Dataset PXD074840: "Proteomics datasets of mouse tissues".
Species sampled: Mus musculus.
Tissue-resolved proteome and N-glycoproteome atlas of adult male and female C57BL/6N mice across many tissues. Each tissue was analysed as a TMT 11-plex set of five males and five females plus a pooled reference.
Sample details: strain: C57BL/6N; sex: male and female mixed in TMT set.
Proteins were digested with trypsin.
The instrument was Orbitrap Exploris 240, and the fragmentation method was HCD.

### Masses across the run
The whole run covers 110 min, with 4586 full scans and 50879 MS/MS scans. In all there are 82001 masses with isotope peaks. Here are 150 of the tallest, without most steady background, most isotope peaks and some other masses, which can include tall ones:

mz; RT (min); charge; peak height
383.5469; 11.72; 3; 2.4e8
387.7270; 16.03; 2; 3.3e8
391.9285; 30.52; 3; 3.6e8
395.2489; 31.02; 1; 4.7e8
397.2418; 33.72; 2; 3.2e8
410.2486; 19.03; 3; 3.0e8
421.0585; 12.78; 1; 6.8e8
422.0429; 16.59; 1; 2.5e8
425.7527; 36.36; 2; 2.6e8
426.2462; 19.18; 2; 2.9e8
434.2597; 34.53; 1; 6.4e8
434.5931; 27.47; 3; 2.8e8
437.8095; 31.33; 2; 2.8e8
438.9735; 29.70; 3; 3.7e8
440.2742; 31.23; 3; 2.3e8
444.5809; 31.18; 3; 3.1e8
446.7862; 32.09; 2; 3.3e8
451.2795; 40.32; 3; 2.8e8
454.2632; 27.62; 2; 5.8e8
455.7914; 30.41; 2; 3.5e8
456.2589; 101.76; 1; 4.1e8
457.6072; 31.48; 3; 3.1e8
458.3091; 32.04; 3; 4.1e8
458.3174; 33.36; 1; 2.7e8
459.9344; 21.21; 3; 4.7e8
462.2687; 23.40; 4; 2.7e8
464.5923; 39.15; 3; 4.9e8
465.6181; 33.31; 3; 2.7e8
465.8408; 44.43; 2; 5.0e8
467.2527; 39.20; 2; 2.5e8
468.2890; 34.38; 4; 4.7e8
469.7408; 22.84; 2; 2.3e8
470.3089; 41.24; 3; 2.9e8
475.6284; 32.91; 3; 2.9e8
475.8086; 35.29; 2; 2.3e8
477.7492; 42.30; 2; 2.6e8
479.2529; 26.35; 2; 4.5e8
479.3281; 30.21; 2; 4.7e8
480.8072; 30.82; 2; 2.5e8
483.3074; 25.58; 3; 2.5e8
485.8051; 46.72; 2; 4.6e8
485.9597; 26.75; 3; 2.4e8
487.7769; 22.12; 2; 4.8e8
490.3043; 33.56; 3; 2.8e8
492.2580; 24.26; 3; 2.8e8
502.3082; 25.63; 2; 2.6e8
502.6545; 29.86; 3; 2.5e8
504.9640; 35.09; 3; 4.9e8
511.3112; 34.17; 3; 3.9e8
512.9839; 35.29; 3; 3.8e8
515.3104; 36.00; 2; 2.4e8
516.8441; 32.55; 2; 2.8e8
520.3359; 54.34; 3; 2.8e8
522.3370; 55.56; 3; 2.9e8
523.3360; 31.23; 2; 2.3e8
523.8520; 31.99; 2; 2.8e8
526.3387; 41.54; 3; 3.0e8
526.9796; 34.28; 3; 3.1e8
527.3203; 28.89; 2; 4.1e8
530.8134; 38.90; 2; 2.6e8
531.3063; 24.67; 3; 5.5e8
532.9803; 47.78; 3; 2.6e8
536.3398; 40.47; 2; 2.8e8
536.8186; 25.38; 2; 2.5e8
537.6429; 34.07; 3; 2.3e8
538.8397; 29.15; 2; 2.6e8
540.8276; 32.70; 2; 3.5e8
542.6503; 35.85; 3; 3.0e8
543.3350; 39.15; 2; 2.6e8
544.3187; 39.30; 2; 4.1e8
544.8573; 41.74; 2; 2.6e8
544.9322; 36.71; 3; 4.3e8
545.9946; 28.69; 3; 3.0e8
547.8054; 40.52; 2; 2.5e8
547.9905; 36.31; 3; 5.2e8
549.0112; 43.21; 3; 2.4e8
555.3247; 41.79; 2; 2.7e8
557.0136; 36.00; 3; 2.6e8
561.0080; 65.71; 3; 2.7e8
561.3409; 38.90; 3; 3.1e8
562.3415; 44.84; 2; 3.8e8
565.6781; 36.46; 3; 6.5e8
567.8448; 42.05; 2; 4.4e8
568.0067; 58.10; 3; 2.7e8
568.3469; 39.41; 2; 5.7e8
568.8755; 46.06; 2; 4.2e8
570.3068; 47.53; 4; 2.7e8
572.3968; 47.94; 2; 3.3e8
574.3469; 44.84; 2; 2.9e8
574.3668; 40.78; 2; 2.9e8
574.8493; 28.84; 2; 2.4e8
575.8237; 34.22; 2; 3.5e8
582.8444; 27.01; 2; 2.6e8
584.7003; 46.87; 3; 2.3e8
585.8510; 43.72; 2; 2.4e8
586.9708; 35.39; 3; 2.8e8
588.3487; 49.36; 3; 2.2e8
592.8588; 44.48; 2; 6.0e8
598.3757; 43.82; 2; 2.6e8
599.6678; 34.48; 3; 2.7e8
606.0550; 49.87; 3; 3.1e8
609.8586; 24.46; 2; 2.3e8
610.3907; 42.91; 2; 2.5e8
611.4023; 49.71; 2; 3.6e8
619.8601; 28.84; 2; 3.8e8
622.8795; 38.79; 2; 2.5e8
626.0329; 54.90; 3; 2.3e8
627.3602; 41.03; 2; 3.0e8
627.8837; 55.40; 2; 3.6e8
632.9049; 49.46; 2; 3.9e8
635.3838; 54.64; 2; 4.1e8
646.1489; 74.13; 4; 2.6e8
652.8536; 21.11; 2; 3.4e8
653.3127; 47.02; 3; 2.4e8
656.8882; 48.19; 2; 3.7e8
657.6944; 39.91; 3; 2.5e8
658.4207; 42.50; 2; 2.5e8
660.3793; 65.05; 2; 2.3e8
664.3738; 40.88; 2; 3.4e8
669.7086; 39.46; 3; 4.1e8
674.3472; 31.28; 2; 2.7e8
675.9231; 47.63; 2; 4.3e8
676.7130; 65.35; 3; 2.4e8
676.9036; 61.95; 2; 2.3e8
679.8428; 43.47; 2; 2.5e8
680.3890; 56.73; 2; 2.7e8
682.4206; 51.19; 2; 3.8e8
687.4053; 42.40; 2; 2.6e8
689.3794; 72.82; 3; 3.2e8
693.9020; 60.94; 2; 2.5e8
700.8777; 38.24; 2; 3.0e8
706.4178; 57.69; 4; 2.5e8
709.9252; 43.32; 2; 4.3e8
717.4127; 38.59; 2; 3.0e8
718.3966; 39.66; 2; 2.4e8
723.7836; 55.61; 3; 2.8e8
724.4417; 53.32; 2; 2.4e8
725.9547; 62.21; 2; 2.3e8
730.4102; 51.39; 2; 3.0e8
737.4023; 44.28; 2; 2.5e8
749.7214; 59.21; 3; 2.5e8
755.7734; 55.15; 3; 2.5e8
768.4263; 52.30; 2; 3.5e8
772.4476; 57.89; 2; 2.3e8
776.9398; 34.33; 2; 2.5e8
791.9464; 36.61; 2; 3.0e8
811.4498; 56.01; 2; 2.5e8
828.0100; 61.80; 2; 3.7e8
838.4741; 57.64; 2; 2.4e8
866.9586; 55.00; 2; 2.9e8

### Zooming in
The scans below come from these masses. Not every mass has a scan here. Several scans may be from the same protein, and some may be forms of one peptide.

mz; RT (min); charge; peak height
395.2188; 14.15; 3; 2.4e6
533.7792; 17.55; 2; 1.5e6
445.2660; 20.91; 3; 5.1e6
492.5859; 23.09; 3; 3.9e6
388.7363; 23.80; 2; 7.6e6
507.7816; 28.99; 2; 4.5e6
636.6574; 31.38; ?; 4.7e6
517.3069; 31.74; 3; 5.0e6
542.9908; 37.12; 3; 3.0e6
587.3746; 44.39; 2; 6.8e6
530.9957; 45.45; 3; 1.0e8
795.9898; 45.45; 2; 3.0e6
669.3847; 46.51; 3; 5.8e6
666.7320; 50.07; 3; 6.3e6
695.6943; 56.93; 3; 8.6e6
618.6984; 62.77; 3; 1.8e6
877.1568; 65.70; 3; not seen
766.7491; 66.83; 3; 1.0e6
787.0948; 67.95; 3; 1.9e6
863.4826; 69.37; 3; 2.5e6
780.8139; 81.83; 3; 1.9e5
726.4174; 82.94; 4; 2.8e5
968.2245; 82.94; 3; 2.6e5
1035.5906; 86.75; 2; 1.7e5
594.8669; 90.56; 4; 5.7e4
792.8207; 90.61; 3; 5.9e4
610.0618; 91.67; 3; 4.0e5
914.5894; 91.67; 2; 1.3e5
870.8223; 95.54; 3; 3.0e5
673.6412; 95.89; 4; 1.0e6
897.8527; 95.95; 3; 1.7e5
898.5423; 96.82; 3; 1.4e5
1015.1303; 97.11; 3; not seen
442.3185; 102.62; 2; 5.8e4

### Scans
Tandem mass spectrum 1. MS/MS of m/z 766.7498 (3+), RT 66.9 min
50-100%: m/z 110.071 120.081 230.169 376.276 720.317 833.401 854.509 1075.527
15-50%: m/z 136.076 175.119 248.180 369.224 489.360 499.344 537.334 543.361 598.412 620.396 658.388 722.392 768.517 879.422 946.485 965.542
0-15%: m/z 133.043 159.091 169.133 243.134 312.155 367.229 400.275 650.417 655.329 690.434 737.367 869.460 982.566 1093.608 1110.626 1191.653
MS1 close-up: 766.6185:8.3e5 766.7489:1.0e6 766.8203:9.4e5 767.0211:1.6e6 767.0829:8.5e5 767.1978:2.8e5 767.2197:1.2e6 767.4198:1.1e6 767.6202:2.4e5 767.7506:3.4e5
Peak identities: 133.043 immonium C(cam) | 175.119 y1 | 230.169 cleaved tag | 243.134 int LE | 312.155 int PVD | 543.361 y5 | 658.388 y6 | 720.317 b5 | 833.401 b6 | 854.509 y8 | 946.485 b7 | 965.542 y9-NH3 | 982.566 y9 | 1075.527 b8 | 1093.608 y10-NH3 | 1110.626 y10
Assignment: (+229.16)-GC(+57.02)TGDLLEIQQPVDLAALR
Assignment confidence: 0.99
Close rivals: none close

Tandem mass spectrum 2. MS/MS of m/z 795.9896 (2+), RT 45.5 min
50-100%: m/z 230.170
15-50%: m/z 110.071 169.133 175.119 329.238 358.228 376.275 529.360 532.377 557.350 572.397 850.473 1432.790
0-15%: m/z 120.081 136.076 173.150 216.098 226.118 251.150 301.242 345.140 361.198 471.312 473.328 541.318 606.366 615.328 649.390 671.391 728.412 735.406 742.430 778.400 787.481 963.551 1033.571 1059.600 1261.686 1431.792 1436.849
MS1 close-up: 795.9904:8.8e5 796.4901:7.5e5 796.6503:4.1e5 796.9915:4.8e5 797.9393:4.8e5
Peak identities: 120.081 immonium F | 175.119 y1 | 230.170 cleaved tag | 358.228 b1 | 471.312 b2 | 532.377 y2 | 787.481 precursor-NH3^2 | 1059.600 b8
Assignment: (+229.16)-QIFLGGVDK(+229.16)R
Assignment confidence: 0.90
Close rivals: none close

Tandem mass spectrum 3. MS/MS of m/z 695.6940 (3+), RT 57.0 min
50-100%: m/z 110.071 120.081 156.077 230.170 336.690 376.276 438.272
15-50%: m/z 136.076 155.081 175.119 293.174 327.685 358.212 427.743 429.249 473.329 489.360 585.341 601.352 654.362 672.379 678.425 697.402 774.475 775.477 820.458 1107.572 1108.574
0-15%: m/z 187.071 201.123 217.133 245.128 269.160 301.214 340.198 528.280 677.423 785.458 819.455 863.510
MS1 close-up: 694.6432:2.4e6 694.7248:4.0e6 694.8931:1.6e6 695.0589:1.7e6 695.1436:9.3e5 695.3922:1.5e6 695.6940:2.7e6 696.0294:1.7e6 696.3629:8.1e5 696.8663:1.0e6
Peak identities: no assignments
Assignment: not identified

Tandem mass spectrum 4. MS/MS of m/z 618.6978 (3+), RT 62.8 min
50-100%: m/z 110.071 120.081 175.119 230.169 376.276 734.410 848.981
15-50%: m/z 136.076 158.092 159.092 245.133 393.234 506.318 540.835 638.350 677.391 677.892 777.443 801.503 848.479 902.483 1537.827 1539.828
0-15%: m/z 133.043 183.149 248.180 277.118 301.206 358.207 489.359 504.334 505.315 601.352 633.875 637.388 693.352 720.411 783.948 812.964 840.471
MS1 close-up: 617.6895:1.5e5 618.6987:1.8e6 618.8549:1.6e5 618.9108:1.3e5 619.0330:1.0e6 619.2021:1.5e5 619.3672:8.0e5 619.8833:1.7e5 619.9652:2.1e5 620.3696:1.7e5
Peak identities: 120.081 immonium F | 158.092 y1-NH3 | 159.092 immonium W | 175.119 y1 | 230.169 cleaved tag | 301.206 b1 | 505.315 b5^2 | 540.835 b6^2 | 633.875 b7^2 | 677.391 b8^2 | 677.892 b8^2 13C | 734.410 b9^2 | 777.443 y11^2 | 783.948 b10^2 | 902.483 y8
Assignment: (+229.16)-AFFK(+229.16)GAWSNVLR
Assignment confidence: 0.99
Close rivals: none close

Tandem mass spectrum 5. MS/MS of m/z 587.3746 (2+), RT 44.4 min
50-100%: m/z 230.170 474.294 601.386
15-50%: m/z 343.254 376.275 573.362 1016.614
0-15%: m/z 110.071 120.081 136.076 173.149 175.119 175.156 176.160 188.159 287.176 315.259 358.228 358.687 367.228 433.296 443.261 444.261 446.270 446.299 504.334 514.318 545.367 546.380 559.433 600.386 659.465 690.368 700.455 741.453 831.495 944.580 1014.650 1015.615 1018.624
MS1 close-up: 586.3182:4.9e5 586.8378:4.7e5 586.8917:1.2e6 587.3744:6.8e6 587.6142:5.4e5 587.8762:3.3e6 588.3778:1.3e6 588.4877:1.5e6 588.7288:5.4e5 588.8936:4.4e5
Peak identities: 230.170 cleaved tag | 315.259 a1 | 343.254 b1 | 376.275 y1 | 433.296 y2 | 446.299 a2 | 474.294 b2 | 504.334 y3 | 545.367 a3 | 573.362 b3 | 601.386 y4 | 700.455 y5 | 741.453 b5 | 831.495 y6
Assignment: (+229.16)-LMVPAGK(+229.16)
Assignment confidence: 0.99
Close rivals: none close

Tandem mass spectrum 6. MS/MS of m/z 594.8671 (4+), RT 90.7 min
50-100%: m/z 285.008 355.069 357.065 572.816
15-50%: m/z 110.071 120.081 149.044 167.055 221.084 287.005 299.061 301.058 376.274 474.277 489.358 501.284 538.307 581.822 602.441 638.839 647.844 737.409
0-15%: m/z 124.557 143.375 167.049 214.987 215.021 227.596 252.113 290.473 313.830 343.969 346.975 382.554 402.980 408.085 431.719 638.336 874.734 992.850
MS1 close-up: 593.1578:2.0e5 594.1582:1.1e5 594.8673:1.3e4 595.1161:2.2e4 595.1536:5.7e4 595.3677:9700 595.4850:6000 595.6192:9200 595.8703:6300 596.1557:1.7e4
Peak identities: 110.071 immonium H | 376.274 y1 | 474.277 b7^2 | 489.358 y2 | 538.307 b9^2 | 572.816 b10-H2O^2 | 581.822 b10^2 | 602.441 y3 | 638.336 b11-H2O^2 | 638.839 b11-H2O^2 13C | 737.409 b5
Assignment: (+229.16)-AHVEAPIAGSMILAAILLK(+229.16)
Assignment confidence: 0.90
Close rivals: none close

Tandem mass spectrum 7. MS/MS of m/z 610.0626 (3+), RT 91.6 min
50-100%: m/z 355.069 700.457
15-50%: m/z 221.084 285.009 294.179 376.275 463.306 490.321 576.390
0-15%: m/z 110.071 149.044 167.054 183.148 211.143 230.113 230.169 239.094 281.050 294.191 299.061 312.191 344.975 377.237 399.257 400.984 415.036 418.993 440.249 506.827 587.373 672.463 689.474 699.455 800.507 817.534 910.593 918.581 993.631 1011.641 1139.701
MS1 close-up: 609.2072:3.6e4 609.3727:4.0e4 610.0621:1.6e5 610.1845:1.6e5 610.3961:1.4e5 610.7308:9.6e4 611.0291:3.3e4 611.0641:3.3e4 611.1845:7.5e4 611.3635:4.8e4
Peak identities: 183.148 int LP-CO | 211.143 int LP | 230.113 int TQ | 230.169 cleaved tag | 294.179 int PLT-H2O | 312.191 int PLT | 376.275 y1 | 377.237 b1 | 440.249 int PLTQ | 463.306 y2 | 490.321 b2 | 576.390 y3 | 587.373 b3 | 672.463 a4 | 689.474 y4 | 700.457 b4 | 800.507 y5-NH3 | 817.534 y5 | 910.593 b6 | 918.581 y6 | 993.631 b7-H2O | 1011.641 b7 | 1139.701 b8
Assignment: (+229.16)-FLPLPLTQLLSK(+229.16)
Assignment confidence: 0.99
Close rivals: none close

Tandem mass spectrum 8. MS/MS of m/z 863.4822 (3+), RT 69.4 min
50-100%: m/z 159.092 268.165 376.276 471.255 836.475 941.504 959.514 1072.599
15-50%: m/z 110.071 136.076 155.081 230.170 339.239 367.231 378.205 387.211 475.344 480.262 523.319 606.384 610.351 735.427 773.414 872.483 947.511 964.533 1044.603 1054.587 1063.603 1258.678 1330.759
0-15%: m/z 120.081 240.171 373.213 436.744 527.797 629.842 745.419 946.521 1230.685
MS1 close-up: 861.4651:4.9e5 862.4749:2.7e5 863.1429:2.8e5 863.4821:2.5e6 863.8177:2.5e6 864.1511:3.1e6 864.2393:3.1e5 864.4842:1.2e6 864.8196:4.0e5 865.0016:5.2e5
Peak identities: 110.071 immonium H | 136.076 immonium Y | 155.081 int PG | 159.092 immonium W | 230.170 cleaved tag | 268.165 int PGL | 367.231 b1 | 376.276 y1 | 378.205 b5-H2O^2 | 387.211 b5^2 | 436.744 b6^2 | 471.255 b7-H2O^2 | 475.344 y2 | 480.262 b7^2 | 523.319 b3 | 527.797 b8-H2O^2 | 606.384 y3 | 610.351 b4 | 629.842 b9^2 | 735.427 y4 | 745.419 a5 | 773.414 b5 | 836.475 y5 | 872.483 b6 | 941.504 b7-H2O | 946.521 y6-H2O | 947.511 y6-NH3 | 959.514 b7 | 964.533 y6 | 1044.603 a8 | 1054.587 b8-H2O | 1063.603 y7 | 1072.599 b8 | 1230.685 a9 | 1258.678 b9 | 1330.759 y10
Assignment: (+229.16)-HGVSYVSLWPGLVQTEMVK(+229.16)
Assignment confidence: 0.99
Close rivals: none close

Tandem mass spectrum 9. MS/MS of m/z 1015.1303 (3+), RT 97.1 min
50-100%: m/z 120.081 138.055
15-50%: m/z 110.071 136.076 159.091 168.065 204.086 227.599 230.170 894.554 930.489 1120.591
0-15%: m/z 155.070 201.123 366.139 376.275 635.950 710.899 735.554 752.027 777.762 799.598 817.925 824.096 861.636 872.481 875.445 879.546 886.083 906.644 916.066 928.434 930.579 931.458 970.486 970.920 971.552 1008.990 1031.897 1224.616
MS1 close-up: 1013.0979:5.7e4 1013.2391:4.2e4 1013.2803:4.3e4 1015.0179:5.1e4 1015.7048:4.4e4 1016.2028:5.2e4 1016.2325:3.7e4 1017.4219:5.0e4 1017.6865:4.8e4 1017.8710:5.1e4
Peak identities: no assignments
Assignment: not identified

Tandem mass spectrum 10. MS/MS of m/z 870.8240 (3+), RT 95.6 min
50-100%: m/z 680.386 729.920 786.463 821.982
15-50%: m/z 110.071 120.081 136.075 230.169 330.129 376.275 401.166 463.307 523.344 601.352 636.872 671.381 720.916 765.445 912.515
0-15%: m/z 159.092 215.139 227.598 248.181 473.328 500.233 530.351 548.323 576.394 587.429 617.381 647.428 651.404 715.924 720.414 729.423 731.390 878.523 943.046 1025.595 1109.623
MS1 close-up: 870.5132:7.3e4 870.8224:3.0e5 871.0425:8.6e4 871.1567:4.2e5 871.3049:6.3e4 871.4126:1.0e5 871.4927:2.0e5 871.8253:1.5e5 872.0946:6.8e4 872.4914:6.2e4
Peak identities: 120.081 immonium F | 230.169 cleaved tag | 330.129 b3 | 376.275 y1 | 401.166 b4 | 463.307 y2 | 500.233 b5 | 576.394 y3 | 647.428 y4
Assignment: (+42.01)-TDAAVSFAK(+229.16)DFLAGGVAAAISK(+229.16)
Assignment confidence: 0.90
Close rivals: none close

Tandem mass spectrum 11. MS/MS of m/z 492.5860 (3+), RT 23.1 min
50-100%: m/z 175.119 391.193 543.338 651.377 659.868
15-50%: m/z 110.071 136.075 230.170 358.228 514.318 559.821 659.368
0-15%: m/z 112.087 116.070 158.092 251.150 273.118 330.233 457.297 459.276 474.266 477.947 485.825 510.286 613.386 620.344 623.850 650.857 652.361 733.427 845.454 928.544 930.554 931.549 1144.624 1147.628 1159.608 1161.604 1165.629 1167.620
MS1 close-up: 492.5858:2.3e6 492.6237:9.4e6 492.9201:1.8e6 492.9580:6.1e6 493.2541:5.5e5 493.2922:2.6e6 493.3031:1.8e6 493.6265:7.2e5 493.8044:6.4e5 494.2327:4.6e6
Peak identities: 110.071 immonium H | 112.087 immonium R-NH3 | 136.075 immonium Y | 158.092 y1-NH3 | 175.119 y1 | 230.170 cleaved tag | 330.233 a2 | 358.228 b2 | 459.276 b3 | 474.266 y4
Assignment: (+229.16)-GATYGADHDLAR
Assignment confidence: 0.90
Close rivals: none close

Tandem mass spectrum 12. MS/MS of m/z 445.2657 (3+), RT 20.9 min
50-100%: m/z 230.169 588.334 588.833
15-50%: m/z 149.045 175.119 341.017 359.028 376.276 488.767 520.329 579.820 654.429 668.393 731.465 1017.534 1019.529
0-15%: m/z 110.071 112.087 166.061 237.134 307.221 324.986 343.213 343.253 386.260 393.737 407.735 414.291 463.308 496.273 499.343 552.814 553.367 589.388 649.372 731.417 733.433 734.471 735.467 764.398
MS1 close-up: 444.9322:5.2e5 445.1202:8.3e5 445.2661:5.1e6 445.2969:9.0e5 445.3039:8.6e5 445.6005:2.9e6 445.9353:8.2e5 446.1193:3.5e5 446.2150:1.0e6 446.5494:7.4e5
Peak identities: 112.087 immonium R-NH3 | 230.169 cleaved tag | 343.213 b4^2 | 343.253 b1 | 376.276 y1 | 407.735 b5^2 | 414.291 b2 | 463.308 y2 | 496.273 y7^2 | 520.329 y3 | 553.367 b3-NH3 | 649.372 y4 | 668.393 b4-NH3 | 764.398 y5
Assignment: (+229.16)-IARDEGSK(+229.16)
Assignment confidence: 0.99
Close rivals: none close

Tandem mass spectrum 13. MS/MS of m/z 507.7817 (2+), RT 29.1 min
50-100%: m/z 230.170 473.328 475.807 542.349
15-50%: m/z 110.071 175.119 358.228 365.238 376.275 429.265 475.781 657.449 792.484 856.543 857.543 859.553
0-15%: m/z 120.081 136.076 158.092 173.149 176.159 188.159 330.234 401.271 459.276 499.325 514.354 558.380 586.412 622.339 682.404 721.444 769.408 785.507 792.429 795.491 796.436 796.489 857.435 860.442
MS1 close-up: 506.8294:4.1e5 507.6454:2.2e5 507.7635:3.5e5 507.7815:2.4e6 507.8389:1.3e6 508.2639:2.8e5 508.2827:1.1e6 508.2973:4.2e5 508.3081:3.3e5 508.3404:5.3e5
Peak identities: no assignments
Assignment: unknown

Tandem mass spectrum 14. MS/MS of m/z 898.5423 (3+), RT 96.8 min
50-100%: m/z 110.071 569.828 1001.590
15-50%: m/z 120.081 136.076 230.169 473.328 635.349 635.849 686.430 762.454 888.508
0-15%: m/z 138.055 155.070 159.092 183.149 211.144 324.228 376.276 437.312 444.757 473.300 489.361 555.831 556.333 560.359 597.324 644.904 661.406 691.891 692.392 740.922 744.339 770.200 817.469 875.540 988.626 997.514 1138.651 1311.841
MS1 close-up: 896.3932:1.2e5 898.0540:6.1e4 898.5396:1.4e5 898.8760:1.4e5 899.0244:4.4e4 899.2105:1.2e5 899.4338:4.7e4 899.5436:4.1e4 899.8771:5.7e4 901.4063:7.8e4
Peak identities: 110.071 immonium H | 183.149 int IP-CO | 211.144 int IP | 230.169 cleaved tag | 324.228 int IPL | 376.276 y1 | 437.312 int IPLI | 473.328 y2 | 560.359 y3 | 569.828 b8^2 | 635.349 b9^2 | 635.849 b9^2 13C | 661.406 y4 | 686.430 b4 | 691.891 b10^2 | 692.392 b10^2 13C | 762.454 y5 | 817.469 b5 | 875.540 y6 | 888.508 b6 | 988.626 y7 | 1001.590 b7 | 1138.651 b8 | 1311.841 y10
Assignment: (+229.16)-ELTLMALHMIPLILLTTSPK(+229.16)
Assignment confidence: 0.99
Close rivals: none close

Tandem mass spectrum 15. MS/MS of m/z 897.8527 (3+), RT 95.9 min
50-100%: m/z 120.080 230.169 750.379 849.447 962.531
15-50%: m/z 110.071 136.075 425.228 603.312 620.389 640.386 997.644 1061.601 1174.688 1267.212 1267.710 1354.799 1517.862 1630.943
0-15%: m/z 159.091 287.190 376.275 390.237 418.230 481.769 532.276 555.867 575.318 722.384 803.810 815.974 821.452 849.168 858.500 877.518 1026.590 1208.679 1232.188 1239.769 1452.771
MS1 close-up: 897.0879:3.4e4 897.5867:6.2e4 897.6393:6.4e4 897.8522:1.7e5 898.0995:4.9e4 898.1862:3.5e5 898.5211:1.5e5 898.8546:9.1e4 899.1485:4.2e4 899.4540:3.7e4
Peak identities: 120.080 immonium F | 136.075 immonium Y | 230.169 cleaved tag | 287.190 b1 | 390.237 a2 | 418.230 b2 | 532.276 b4 | 555.867 y5^2 | 575.318 a5 | 603.312 b5 | 620.389 y6^2 | 640.386 y3 | 722.384 a6 | 750.379 b6 | 815.974 y9^2 | 821.452 a7 | 849.447 b7 | 962.531 b8 | 997.644 y4 | 1026.590 b15^2 | 1061.601 b9 | 1174.688 b10 | 1239.769 y6 | 1354.799 y7 | 1452.771 b12 | 1517.862 y8 | 1630.943 y9
Assignment: (+229.16)-GMGGAFVLVLYDEIK(+229.16)K(+229.16)YT
Assignment confidence: 0.99
Close rivals: none close

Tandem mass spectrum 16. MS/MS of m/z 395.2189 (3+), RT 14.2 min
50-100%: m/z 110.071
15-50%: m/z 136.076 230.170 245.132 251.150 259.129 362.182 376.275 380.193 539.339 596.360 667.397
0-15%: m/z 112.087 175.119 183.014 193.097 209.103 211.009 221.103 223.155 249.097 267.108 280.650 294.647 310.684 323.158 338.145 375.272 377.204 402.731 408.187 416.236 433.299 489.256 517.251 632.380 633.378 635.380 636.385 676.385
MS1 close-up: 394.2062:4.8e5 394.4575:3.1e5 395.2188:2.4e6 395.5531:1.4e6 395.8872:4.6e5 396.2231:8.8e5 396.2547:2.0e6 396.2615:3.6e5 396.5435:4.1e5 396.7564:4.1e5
Peak identities: 110.071 immonium H | 136.076 immonium Y | 209.103 int HA | 223.155 a2 | 230.170 cleaved tag | 249.097 int EH-H2O | 251.150 b2 | 259.129 b4^2 | 267.108 int EH | 294.647 b5^2 | 323.158 b6^2 | 338.145 int EHA | 362.182 b3-H2O | 376.275 y1 | 380.193 b3 | 402.731 y5^2 | 489.256 a4 | 517.251 b4 | 539.339 y2 | 596.360 y3 | 667.397 y4
Assignment: HLEHAGYK(+229.16)
Assignment confidence: 0.99
Close rivals: none close

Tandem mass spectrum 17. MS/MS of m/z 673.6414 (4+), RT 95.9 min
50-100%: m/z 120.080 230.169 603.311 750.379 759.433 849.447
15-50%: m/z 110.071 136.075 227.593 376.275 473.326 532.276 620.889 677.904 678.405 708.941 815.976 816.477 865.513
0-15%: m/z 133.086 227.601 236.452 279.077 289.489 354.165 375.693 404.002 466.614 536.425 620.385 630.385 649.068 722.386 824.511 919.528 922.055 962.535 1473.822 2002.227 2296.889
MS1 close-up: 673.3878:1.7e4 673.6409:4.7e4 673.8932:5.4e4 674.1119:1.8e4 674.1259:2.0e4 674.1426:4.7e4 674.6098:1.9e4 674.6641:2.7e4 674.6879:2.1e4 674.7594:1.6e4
Same neutral mass as scan 15, in a different charge state and at about the same time. Shared peaks include scan 15's b4, b5, b6, b7, b8, y6^2 and y9^2.
Peak identities: 120.080 immonium F | 136.075 immonium Y | 230.169 cleaved tag | 532.276 b4 | 603.311 b5 | 620.385 y6^2 | 677.904 y7^2 | 678.405 y7^2 13C | 722.386 a6 | 750.379 b6 | 759.433 y8^2 | 815.976 y9^2 | 816.477 y9^2 13C | 849.447 b7 | 865.513 y10^2 | 922.055 y11^2 | 962.535 b8
Assignment: (+229.16)-GMGGAFVLVLYDEIK(+229.16)K(+229.16)YT
Assignment confidence: 0.99
Close rivals: none close

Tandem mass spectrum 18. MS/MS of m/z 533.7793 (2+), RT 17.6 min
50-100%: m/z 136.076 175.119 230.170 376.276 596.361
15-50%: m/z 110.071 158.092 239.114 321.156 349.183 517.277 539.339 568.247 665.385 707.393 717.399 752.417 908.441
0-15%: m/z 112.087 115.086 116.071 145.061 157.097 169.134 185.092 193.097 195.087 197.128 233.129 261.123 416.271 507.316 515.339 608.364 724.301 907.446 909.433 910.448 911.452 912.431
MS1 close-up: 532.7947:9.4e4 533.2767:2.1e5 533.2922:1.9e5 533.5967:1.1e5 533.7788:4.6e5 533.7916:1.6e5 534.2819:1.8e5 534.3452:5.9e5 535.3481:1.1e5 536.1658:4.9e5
Peak identities: 112.087 immonium R-NH3 | 158.092 y1-NH3 | 175.119 y1 | 230.170 cleaved tag | 724.301 y7
Assignment: (+229.16)-ISGC(+57.02)SGTR
Assignment confidence: 0.90
Close rivals: none close

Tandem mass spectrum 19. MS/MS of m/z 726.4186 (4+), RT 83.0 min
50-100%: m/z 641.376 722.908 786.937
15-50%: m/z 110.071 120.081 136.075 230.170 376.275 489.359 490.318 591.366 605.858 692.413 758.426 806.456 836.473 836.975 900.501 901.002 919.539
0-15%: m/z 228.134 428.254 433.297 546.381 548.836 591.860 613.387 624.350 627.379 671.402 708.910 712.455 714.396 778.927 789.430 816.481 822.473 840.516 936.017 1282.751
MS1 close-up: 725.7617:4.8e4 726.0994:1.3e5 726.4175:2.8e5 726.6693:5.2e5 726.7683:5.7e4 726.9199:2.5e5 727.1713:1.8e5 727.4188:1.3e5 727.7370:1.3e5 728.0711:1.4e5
Peak identities: 136.075 immonium Y | 228.134 int VQ | 230.170 cleaved tag | 376.275 y1 | 490.318 y2 | 548.836 b8^2 | 591.366 y3 | 605.858 b9^2 | 641.376 b10^2 | 671.402 b4 | 692.413 y4 | 714.396 b11-NH3^2 | 722.908 b11^2 | 758.426 b12^2 | 786.937 b13^2 | 789.430 y5-NH3 | 806.456 y5 | 836.473 b14^2 | 836.975 b14^2 13C | 900.501 b15^2 | 901.002 b15^2 13C | 919.539 y6 | 936.017 b16^2
Assignment: (+229.16)-GRLDVLVNNAYAGVQAILNTTNK(+229.16)
Assignment confidence: 0.99
Close rivals: none close

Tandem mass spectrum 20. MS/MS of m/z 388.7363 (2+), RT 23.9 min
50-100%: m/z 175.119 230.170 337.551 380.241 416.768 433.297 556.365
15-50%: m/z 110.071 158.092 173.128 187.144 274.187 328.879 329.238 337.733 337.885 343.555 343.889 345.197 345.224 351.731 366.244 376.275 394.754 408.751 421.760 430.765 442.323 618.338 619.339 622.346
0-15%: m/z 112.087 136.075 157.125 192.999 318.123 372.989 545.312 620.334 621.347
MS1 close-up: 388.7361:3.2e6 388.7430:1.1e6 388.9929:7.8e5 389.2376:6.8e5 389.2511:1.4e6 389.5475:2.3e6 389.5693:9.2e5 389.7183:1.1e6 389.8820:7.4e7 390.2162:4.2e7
Peak identities: no assignments
Assignment: not identified

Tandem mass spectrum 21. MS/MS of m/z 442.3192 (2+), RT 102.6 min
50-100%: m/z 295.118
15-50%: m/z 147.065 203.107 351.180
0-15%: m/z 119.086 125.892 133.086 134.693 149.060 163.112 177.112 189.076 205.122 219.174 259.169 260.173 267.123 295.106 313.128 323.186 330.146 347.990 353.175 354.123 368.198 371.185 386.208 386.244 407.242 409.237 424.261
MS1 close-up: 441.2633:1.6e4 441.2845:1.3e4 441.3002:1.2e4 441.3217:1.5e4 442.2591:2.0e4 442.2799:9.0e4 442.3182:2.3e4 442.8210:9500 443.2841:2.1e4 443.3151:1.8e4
Peak identities: no assignments
Assignment: no reliable match

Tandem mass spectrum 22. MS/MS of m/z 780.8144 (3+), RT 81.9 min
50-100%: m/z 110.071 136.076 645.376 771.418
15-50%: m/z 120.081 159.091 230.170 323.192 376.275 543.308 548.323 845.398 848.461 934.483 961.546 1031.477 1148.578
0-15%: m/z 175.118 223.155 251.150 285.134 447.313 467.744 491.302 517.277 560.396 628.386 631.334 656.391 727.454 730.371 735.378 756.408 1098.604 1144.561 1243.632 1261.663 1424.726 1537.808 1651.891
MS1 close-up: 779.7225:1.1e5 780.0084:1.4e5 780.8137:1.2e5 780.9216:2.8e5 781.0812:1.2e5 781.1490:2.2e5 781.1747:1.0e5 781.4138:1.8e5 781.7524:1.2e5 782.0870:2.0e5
Peak identities: 230.170 cleaved tag | 376.275 y1 | 447.313 y2 | 560.396 y3 | 628.386 b4 | 727.454 b5
Assignment: (+229.16)-LDAVVIGSGIGGLASAAVLAK(+229.16)
Assignment confidence: 0.90
Close rivals: none close
Probable second peptide in the scan: (+229.16)-NAQLDYVDLYIIHFPMALQPGDK(+229.16)/4 at m/z 780.67, with 491.302 y2 | 543.308 b3 | 548.323 y3 | 645.376 y4 | 656.391 b4 | 771.418 b5 | 934.483 b6 | 1148.578 b8 | 1261.663 b9 | 1424.726 b10 | 1537.808 b11

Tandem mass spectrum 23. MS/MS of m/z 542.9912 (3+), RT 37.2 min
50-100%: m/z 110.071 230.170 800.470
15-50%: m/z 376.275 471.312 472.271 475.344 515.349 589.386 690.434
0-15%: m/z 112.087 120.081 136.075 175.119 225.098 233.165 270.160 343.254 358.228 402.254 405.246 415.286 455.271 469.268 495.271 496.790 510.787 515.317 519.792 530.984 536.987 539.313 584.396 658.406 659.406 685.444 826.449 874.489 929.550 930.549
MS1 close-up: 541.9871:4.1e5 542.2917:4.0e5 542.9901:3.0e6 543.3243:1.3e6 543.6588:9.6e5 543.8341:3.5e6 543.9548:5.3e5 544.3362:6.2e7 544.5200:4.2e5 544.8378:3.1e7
Peak identities: 110.071 immonium H | 230.170 cleaved tag | 343.254 b1 | 376.275 y1 | 405.246 y5-H2O^2 | 469.268 b6^2 | 471.312 b2 | 475.344 y2 | 510.787 b7-H2O^2 | 519.792 b7^2 | 536.987 precursor-H2O^3 | 584.396 b3 | 589.386 y3 | 685.444 b4 | 690.434 y4 | 800.470 b5
Assignment: (+229.16)-IQLTDHTNVK(+229.16)
Assignment confidence: 0.99
Close rivals: none close

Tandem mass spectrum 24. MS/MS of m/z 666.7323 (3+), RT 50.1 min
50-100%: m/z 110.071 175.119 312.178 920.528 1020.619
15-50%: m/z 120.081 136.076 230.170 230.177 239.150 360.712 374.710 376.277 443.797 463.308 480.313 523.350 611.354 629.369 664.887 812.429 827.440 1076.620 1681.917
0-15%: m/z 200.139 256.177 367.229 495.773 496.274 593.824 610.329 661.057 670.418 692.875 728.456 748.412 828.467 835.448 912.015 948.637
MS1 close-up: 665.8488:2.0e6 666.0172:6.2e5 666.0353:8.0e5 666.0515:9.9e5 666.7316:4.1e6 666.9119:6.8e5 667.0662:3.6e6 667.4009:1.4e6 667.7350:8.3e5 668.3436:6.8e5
Peak identities: 175.119 y1 | 230.170 cleaved tag | 629.369 y9^2 | 661.057 precursor-NH3^3 | 664.887 y10^2 | 828.467 y13^2
Assignment: (+229.16)-LETPAELNK(+229.16)AIANR
Assignment confidence: 0.30
Close rivals: none close

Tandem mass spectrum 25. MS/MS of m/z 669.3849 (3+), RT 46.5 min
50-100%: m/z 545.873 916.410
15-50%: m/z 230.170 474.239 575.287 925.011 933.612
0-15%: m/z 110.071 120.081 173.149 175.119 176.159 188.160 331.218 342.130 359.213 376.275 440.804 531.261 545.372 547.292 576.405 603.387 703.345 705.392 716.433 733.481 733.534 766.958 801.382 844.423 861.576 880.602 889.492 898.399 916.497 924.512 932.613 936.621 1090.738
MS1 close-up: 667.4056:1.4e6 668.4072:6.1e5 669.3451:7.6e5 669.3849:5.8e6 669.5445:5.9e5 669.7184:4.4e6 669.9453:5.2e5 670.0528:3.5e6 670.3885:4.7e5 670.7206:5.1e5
Peak identities: 120.081 immonium F | 230.170 cleaved tag | 331.218 a1 | 342.130 int PED | 359.213 b1 | 376.275 y1 | 440.804 y3^2 | 474.239 b2 | 545.873 y5^2 | 547.292 a3 | 575.287 b3 | 603.387 y6^2 | 716.433 y8^2 | 733.534 y2 | 766.958 y9^2 | 801.382 b5 | 880.602 y3 | 898.399 b6-H2O | 916.410 b6 | 1090.738 y5
Assignment: (+229.16)-EDTPEDPLFK(+229.16)K(+229.16)
Assignment confidence: 0.99
Close rivals: none close

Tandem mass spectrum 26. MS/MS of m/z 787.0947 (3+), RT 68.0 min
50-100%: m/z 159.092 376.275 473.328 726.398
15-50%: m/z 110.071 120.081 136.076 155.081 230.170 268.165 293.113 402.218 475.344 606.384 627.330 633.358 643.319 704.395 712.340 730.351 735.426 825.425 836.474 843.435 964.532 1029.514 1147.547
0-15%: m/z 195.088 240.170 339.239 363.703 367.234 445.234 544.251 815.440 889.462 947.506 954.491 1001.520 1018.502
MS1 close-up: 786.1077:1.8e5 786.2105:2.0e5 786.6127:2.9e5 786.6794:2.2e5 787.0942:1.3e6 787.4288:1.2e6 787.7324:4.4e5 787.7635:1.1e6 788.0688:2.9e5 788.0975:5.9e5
Against scan 8, this peptide measures about 229.16 Da lighter. Shared peaks include scan 8's y1, y2, y3, y4, y5 and y6. Moved by the same mass: that scan's b5 to 544.251, b6 to 643.319, b7 to 730.351, b8 to 843.435, b9 to 1029.514.
Peak identities: 110.071 immonium H | 136.076 immonium Y | 155.081 int PG | 159.092 immonium W | 195.088 b2 | 230.170 cleaved tag | 268.165 int PGL | 367.234 int PGLV | 376.275 y1 | 475.344 y2 | 544.251 b5 | 606.384 y3 | 643.319 b6 | 712.340 b7-H2O | 730.351 b7 | 735.426 y4 | 815.440 a8 | 825.425 b8-H2O | 836.474 y5 | 843.435 b8 | 947.506 y6-NH3 | 964.532 y6 | 1001.520 a9 | 1029.514 b9
Assignment: HGVSYVSLWPGLVQTEMVK(+229.16)
Assignment confidence: 0.99
Close rivals: none close

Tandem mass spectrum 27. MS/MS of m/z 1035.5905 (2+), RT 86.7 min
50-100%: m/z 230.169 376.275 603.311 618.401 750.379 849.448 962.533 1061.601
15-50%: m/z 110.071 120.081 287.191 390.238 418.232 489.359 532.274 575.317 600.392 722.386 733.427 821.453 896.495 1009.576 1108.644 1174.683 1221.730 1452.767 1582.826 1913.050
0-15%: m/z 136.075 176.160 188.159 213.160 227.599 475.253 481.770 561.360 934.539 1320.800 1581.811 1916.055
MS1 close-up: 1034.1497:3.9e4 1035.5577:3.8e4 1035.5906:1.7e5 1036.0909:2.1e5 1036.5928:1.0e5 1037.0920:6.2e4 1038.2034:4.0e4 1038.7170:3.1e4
Against scan 15, this peptide measures about 621.37 Da lighter. The peaks in common include that scan's b4, b5, b6, b7, b8, b9, b10 and b12. Moved by the same mass: scan 15's y4 to 376.275 (y1 here), y6 to 618.401 (y3 here), y7 to 733.427 (y4 here), y8 to 896.495 (y5 here), y9 to 1009.576 (y6 here).
Peak identities: 120.081 immonium F | 136.075 immonium Y | 213.160 int VL | 230.169 cleaved tag | 287.191 b1 | 376.275 y1 | 390.238 a2 | 418.232 b2 | 475.253 b3 | 489.359 y2 | 532.274 b4 | 575.317 a5 | 600.392 y3-H2O | 603.311 b5 | 618.401 y3 | 722.386 a6 | 733.427 y4 | 750.379 b6 | 821.453 a7 | 849.448 b7 | 896.495 y5 | 934.539 a8 | 962.533 b8 | 1009.576 y6 | 1061.601 b9 | 1108.644 y7 | 1174.683 b10 | 1221.730 y8 | 1320.800 y9 | 1452.767 b12 | 1581.811 b13 | 1582.826 b13 13C
Assignment: (+229.16)-GMGGAFVLVLYDEIK(+229.16)
Assignment confidence: 0.99
Close rivals: none close

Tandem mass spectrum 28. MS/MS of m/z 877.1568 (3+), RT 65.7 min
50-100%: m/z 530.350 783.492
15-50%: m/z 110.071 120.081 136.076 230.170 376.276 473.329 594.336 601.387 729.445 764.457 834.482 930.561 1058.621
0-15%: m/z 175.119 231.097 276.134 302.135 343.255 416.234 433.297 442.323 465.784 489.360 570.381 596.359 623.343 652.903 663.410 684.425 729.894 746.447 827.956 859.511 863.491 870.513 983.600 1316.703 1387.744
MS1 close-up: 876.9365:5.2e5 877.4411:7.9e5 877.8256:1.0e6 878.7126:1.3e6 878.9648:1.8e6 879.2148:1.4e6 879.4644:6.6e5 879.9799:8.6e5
Peak identities: 120.081 immonium F | 230.170 cleaved tag | 231.097 int TE | 276.134 int FQ | 302.135 int TEA | 343.255 b1 | 376.276 y1 | 433.297 y2 | 442.323 b2 | 530.350 y3 | 570.381 b3 | 601.387 y4 | 684.425 b5 | 729.445 y5 | 783.492 b6 | 930.561 b7 | 1058.621 b8 | 1316.703 b10 | 1387.744 b11
Assignment: (+229.16)-LVQGGVFQEEAVTEALQAPGK(+229.16)
Assignment confidence: 0.99
Close rivals: none close

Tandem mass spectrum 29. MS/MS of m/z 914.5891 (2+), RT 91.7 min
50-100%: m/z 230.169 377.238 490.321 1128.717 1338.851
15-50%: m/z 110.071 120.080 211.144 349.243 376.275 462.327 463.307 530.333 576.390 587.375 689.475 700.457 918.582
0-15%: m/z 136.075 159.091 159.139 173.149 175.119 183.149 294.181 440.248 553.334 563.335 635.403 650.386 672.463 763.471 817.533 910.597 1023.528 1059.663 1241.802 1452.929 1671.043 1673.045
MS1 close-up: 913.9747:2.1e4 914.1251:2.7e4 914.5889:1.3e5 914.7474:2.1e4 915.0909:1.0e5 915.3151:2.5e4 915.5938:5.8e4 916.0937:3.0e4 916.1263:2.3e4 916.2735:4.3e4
The same neutral mass as scan 7, at another charge and at about the same time. The peaks in common include that scan's b4, b6, y1, y2, y3, y4, y5 and y6.
Peak identities: 120.080 immonium F | 183.149 int LP-CO | 211.144 int LP | 230.169 cleaved tag | 349.243 a1 | 376.275 y1 | 377.238 b1 | 440.248 int PLTQ | 462.327 a2 | 463.307 y2 | 490.321 b2 | 553.334 int PLTQL | 576.390 y3 | 587.375 b3 | 650.386 int PLPLTQ | 672.463 a4 | 689.475 y4 | 700.457 b4 | 817.533 y5 | 910.597 b6 | 918.582 y6 | 1128.717 y8 | 1241.802 y9 | 1338.851 y10
Assignment: (+229.16)-FLPLPLTQLLSK(+229.16)
Assignment confidence: 0.99
Close rivals: none close

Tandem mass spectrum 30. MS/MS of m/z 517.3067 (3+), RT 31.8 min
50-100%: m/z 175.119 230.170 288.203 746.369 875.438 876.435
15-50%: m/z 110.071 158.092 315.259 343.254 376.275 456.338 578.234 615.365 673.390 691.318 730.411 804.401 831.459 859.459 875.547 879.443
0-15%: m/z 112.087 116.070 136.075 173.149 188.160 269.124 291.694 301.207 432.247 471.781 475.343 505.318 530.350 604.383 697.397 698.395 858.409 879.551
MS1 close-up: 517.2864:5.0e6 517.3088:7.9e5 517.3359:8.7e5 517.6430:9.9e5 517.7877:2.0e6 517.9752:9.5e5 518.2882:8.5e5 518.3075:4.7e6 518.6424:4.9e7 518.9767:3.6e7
Peak identities: 110.071 immonium H | 230.170 cleaved tag | 315.259 a1 | 343.254 b1 | 376.275 y1 | 505.318 y2 | 530.350 a3 | 604.383 y3 | 615.365 b4
Assignment: (+229.16)-IQSGPPHVEK(+229.16)
Assignment confidence: 0.99
Close rivals: none close
Probable second peptide in the scan: (+229.16)-LLC(+57.02)GGER/2 at m/z 517.29, with 175.119 y1 | 456.338 b2 | 578.234 y5 | 673.390 b4 | 691.318 y6 | 730.411 b5 | 859.459 b6

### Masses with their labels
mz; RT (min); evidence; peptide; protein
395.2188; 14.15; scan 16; HLEHAGYK(+229.16); Pmm2
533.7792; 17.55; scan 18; (+229.16)-ISGC(+57.02)SGTR; Oplah
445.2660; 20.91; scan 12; (+229.16)-IARDEGSK(+229.16); Slc25a5
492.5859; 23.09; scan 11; (+229.16)-GATYGADHDLAR; Retsat
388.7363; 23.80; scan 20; unlabelled; -
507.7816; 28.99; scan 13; unlabelled; -
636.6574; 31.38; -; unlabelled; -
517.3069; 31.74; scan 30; (+229.16)-IQSGPPHVEK(+229.16); Oplah
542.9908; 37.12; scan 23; (+229.16)-IQLTDHTNVK(+229.16); Dpp4
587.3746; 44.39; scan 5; (+229.16)-LMVPAGK(+229.16); Dhrs1
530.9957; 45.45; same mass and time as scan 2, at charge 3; (+229.16)-QIFLGGVDK(+229.16)R; Slc25a5
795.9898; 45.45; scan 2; (+229.16)-QIFLGGVDK(+229.16)R; Slc25a5
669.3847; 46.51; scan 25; (+229.16)-EDTPEDPLFK(+229.16)K(+229.16); Dhrs1
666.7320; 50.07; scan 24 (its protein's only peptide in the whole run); (+229.16)-LETPAELNK(+229.16)AIANR (only a guess); Tpo, if the peptide is right (rests on one peptide)
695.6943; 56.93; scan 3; unlabelled; -
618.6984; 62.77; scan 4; (+229.16)-AFFK(+229.16)GAWSNVLR; Slc25a5 (or a close relative)
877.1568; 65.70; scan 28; (+229.16)-LVQGGVFQEEAVTEALQAPGK(+229.16); Oplah
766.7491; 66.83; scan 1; (+229.16)-GC(+57.02)TGDLLEIQQPVDLAALR; Oplah
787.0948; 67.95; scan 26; HGVSYVSLWPGLVQTEMVK(+229.16); Dhrs1
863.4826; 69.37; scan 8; (+229.16)-HGVSYVSLWPGLVQTEMVK(+229.16); Dhrs1
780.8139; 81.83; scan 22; (+229.16)-LDAVVIGSGIGGLASAAVLAK(+229.16); Retsat
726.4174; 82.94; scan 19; (+229.16)-GRLDVLVNNAYAGVQAILNTTNK(+229.16); Dhrs1
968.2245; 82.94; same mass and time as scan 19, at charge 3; (+229.16)-GRLDVLVNNAYAGVQAILNTTNK(+229.16); Dhrs1
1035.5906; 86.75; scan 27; (+229.16)-GMGGAFVLVLYDEIK(+229.16); Slc25a5 (or a close relative)
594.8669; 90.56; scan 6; (+229.16)-AHVEAPIAGSMILAAILLK(+229.16); Mtnd4
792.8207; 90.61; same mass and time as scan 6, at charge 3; (+229.16)-AHVEAPIAGSMILAAILLK(+229.16); Mtnd4
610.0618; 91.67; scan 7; (+229.16)-FLPLPLTQLLSK(+229.16); Retsat
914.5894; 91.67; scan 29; (+229.16)-FLPLPLTQLLSK(+229.16); Retsat
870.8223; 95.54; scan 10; (+42.01)-TDAAVSFAK(+229.16)DFLAGGVAAAISK(+229.16); Slc25a5
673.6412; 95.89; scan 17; (+229.16)-GMGGAFVLVLYDEIK(+229.16)K(+229.16)YT; Slc25a5
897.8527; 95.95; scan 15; (+229.16)-GMGGAFVLVLYDEIK(+229.16)K(+229.16)YT; Slc25a5
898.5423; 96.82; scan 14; (+229.16)-ELTLMALHMIPLILLTTSPK(+229.16); Mtnd4
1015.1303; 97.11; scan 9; unlabelled; -
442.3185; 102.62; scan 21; unlabelled; -

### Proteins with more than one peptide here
- Scans 1, 18, 28 and 30: 4 peptides of 5-oxoprolinase (Oplah, Q8K010). These scans cover residues 155-173, 652-661 and 886-914 of its 1288 residues.
- Scans 2, 4, 10, 12, 15, 17 and 27: 6 peptides of ADP/ATP translocase 2 (Slc25a5, P51881). These scans cover residues 2-23, 97-106 and 261-298 of its 298 residues. 2 of the peptides could also come from a close relative.
- Scans 5, 8, 19, 25 and 26: 4 peptides of Dehydrogenase/reductase SDR family member 1 (Dhrs1, Q99L04). These scans cover residues 84-106, 137-143, 184-202 and 208-218 of its 313 residues.
- Scans 6 and 14: 2 peptides of NADH-ubiquinone oxidoreductase chain 4 (Mtnd4, P03911). These scans cover residues 219-237 and 433-452 of its 459 residues.
- Scans 7, 11, 22 and 29: 3 peptides of All-trans-retinol 13,14-reductase (Retsat, Q64FW2). These scans cover residues 67-87, 212-223 and 531-542 of its 609 residues.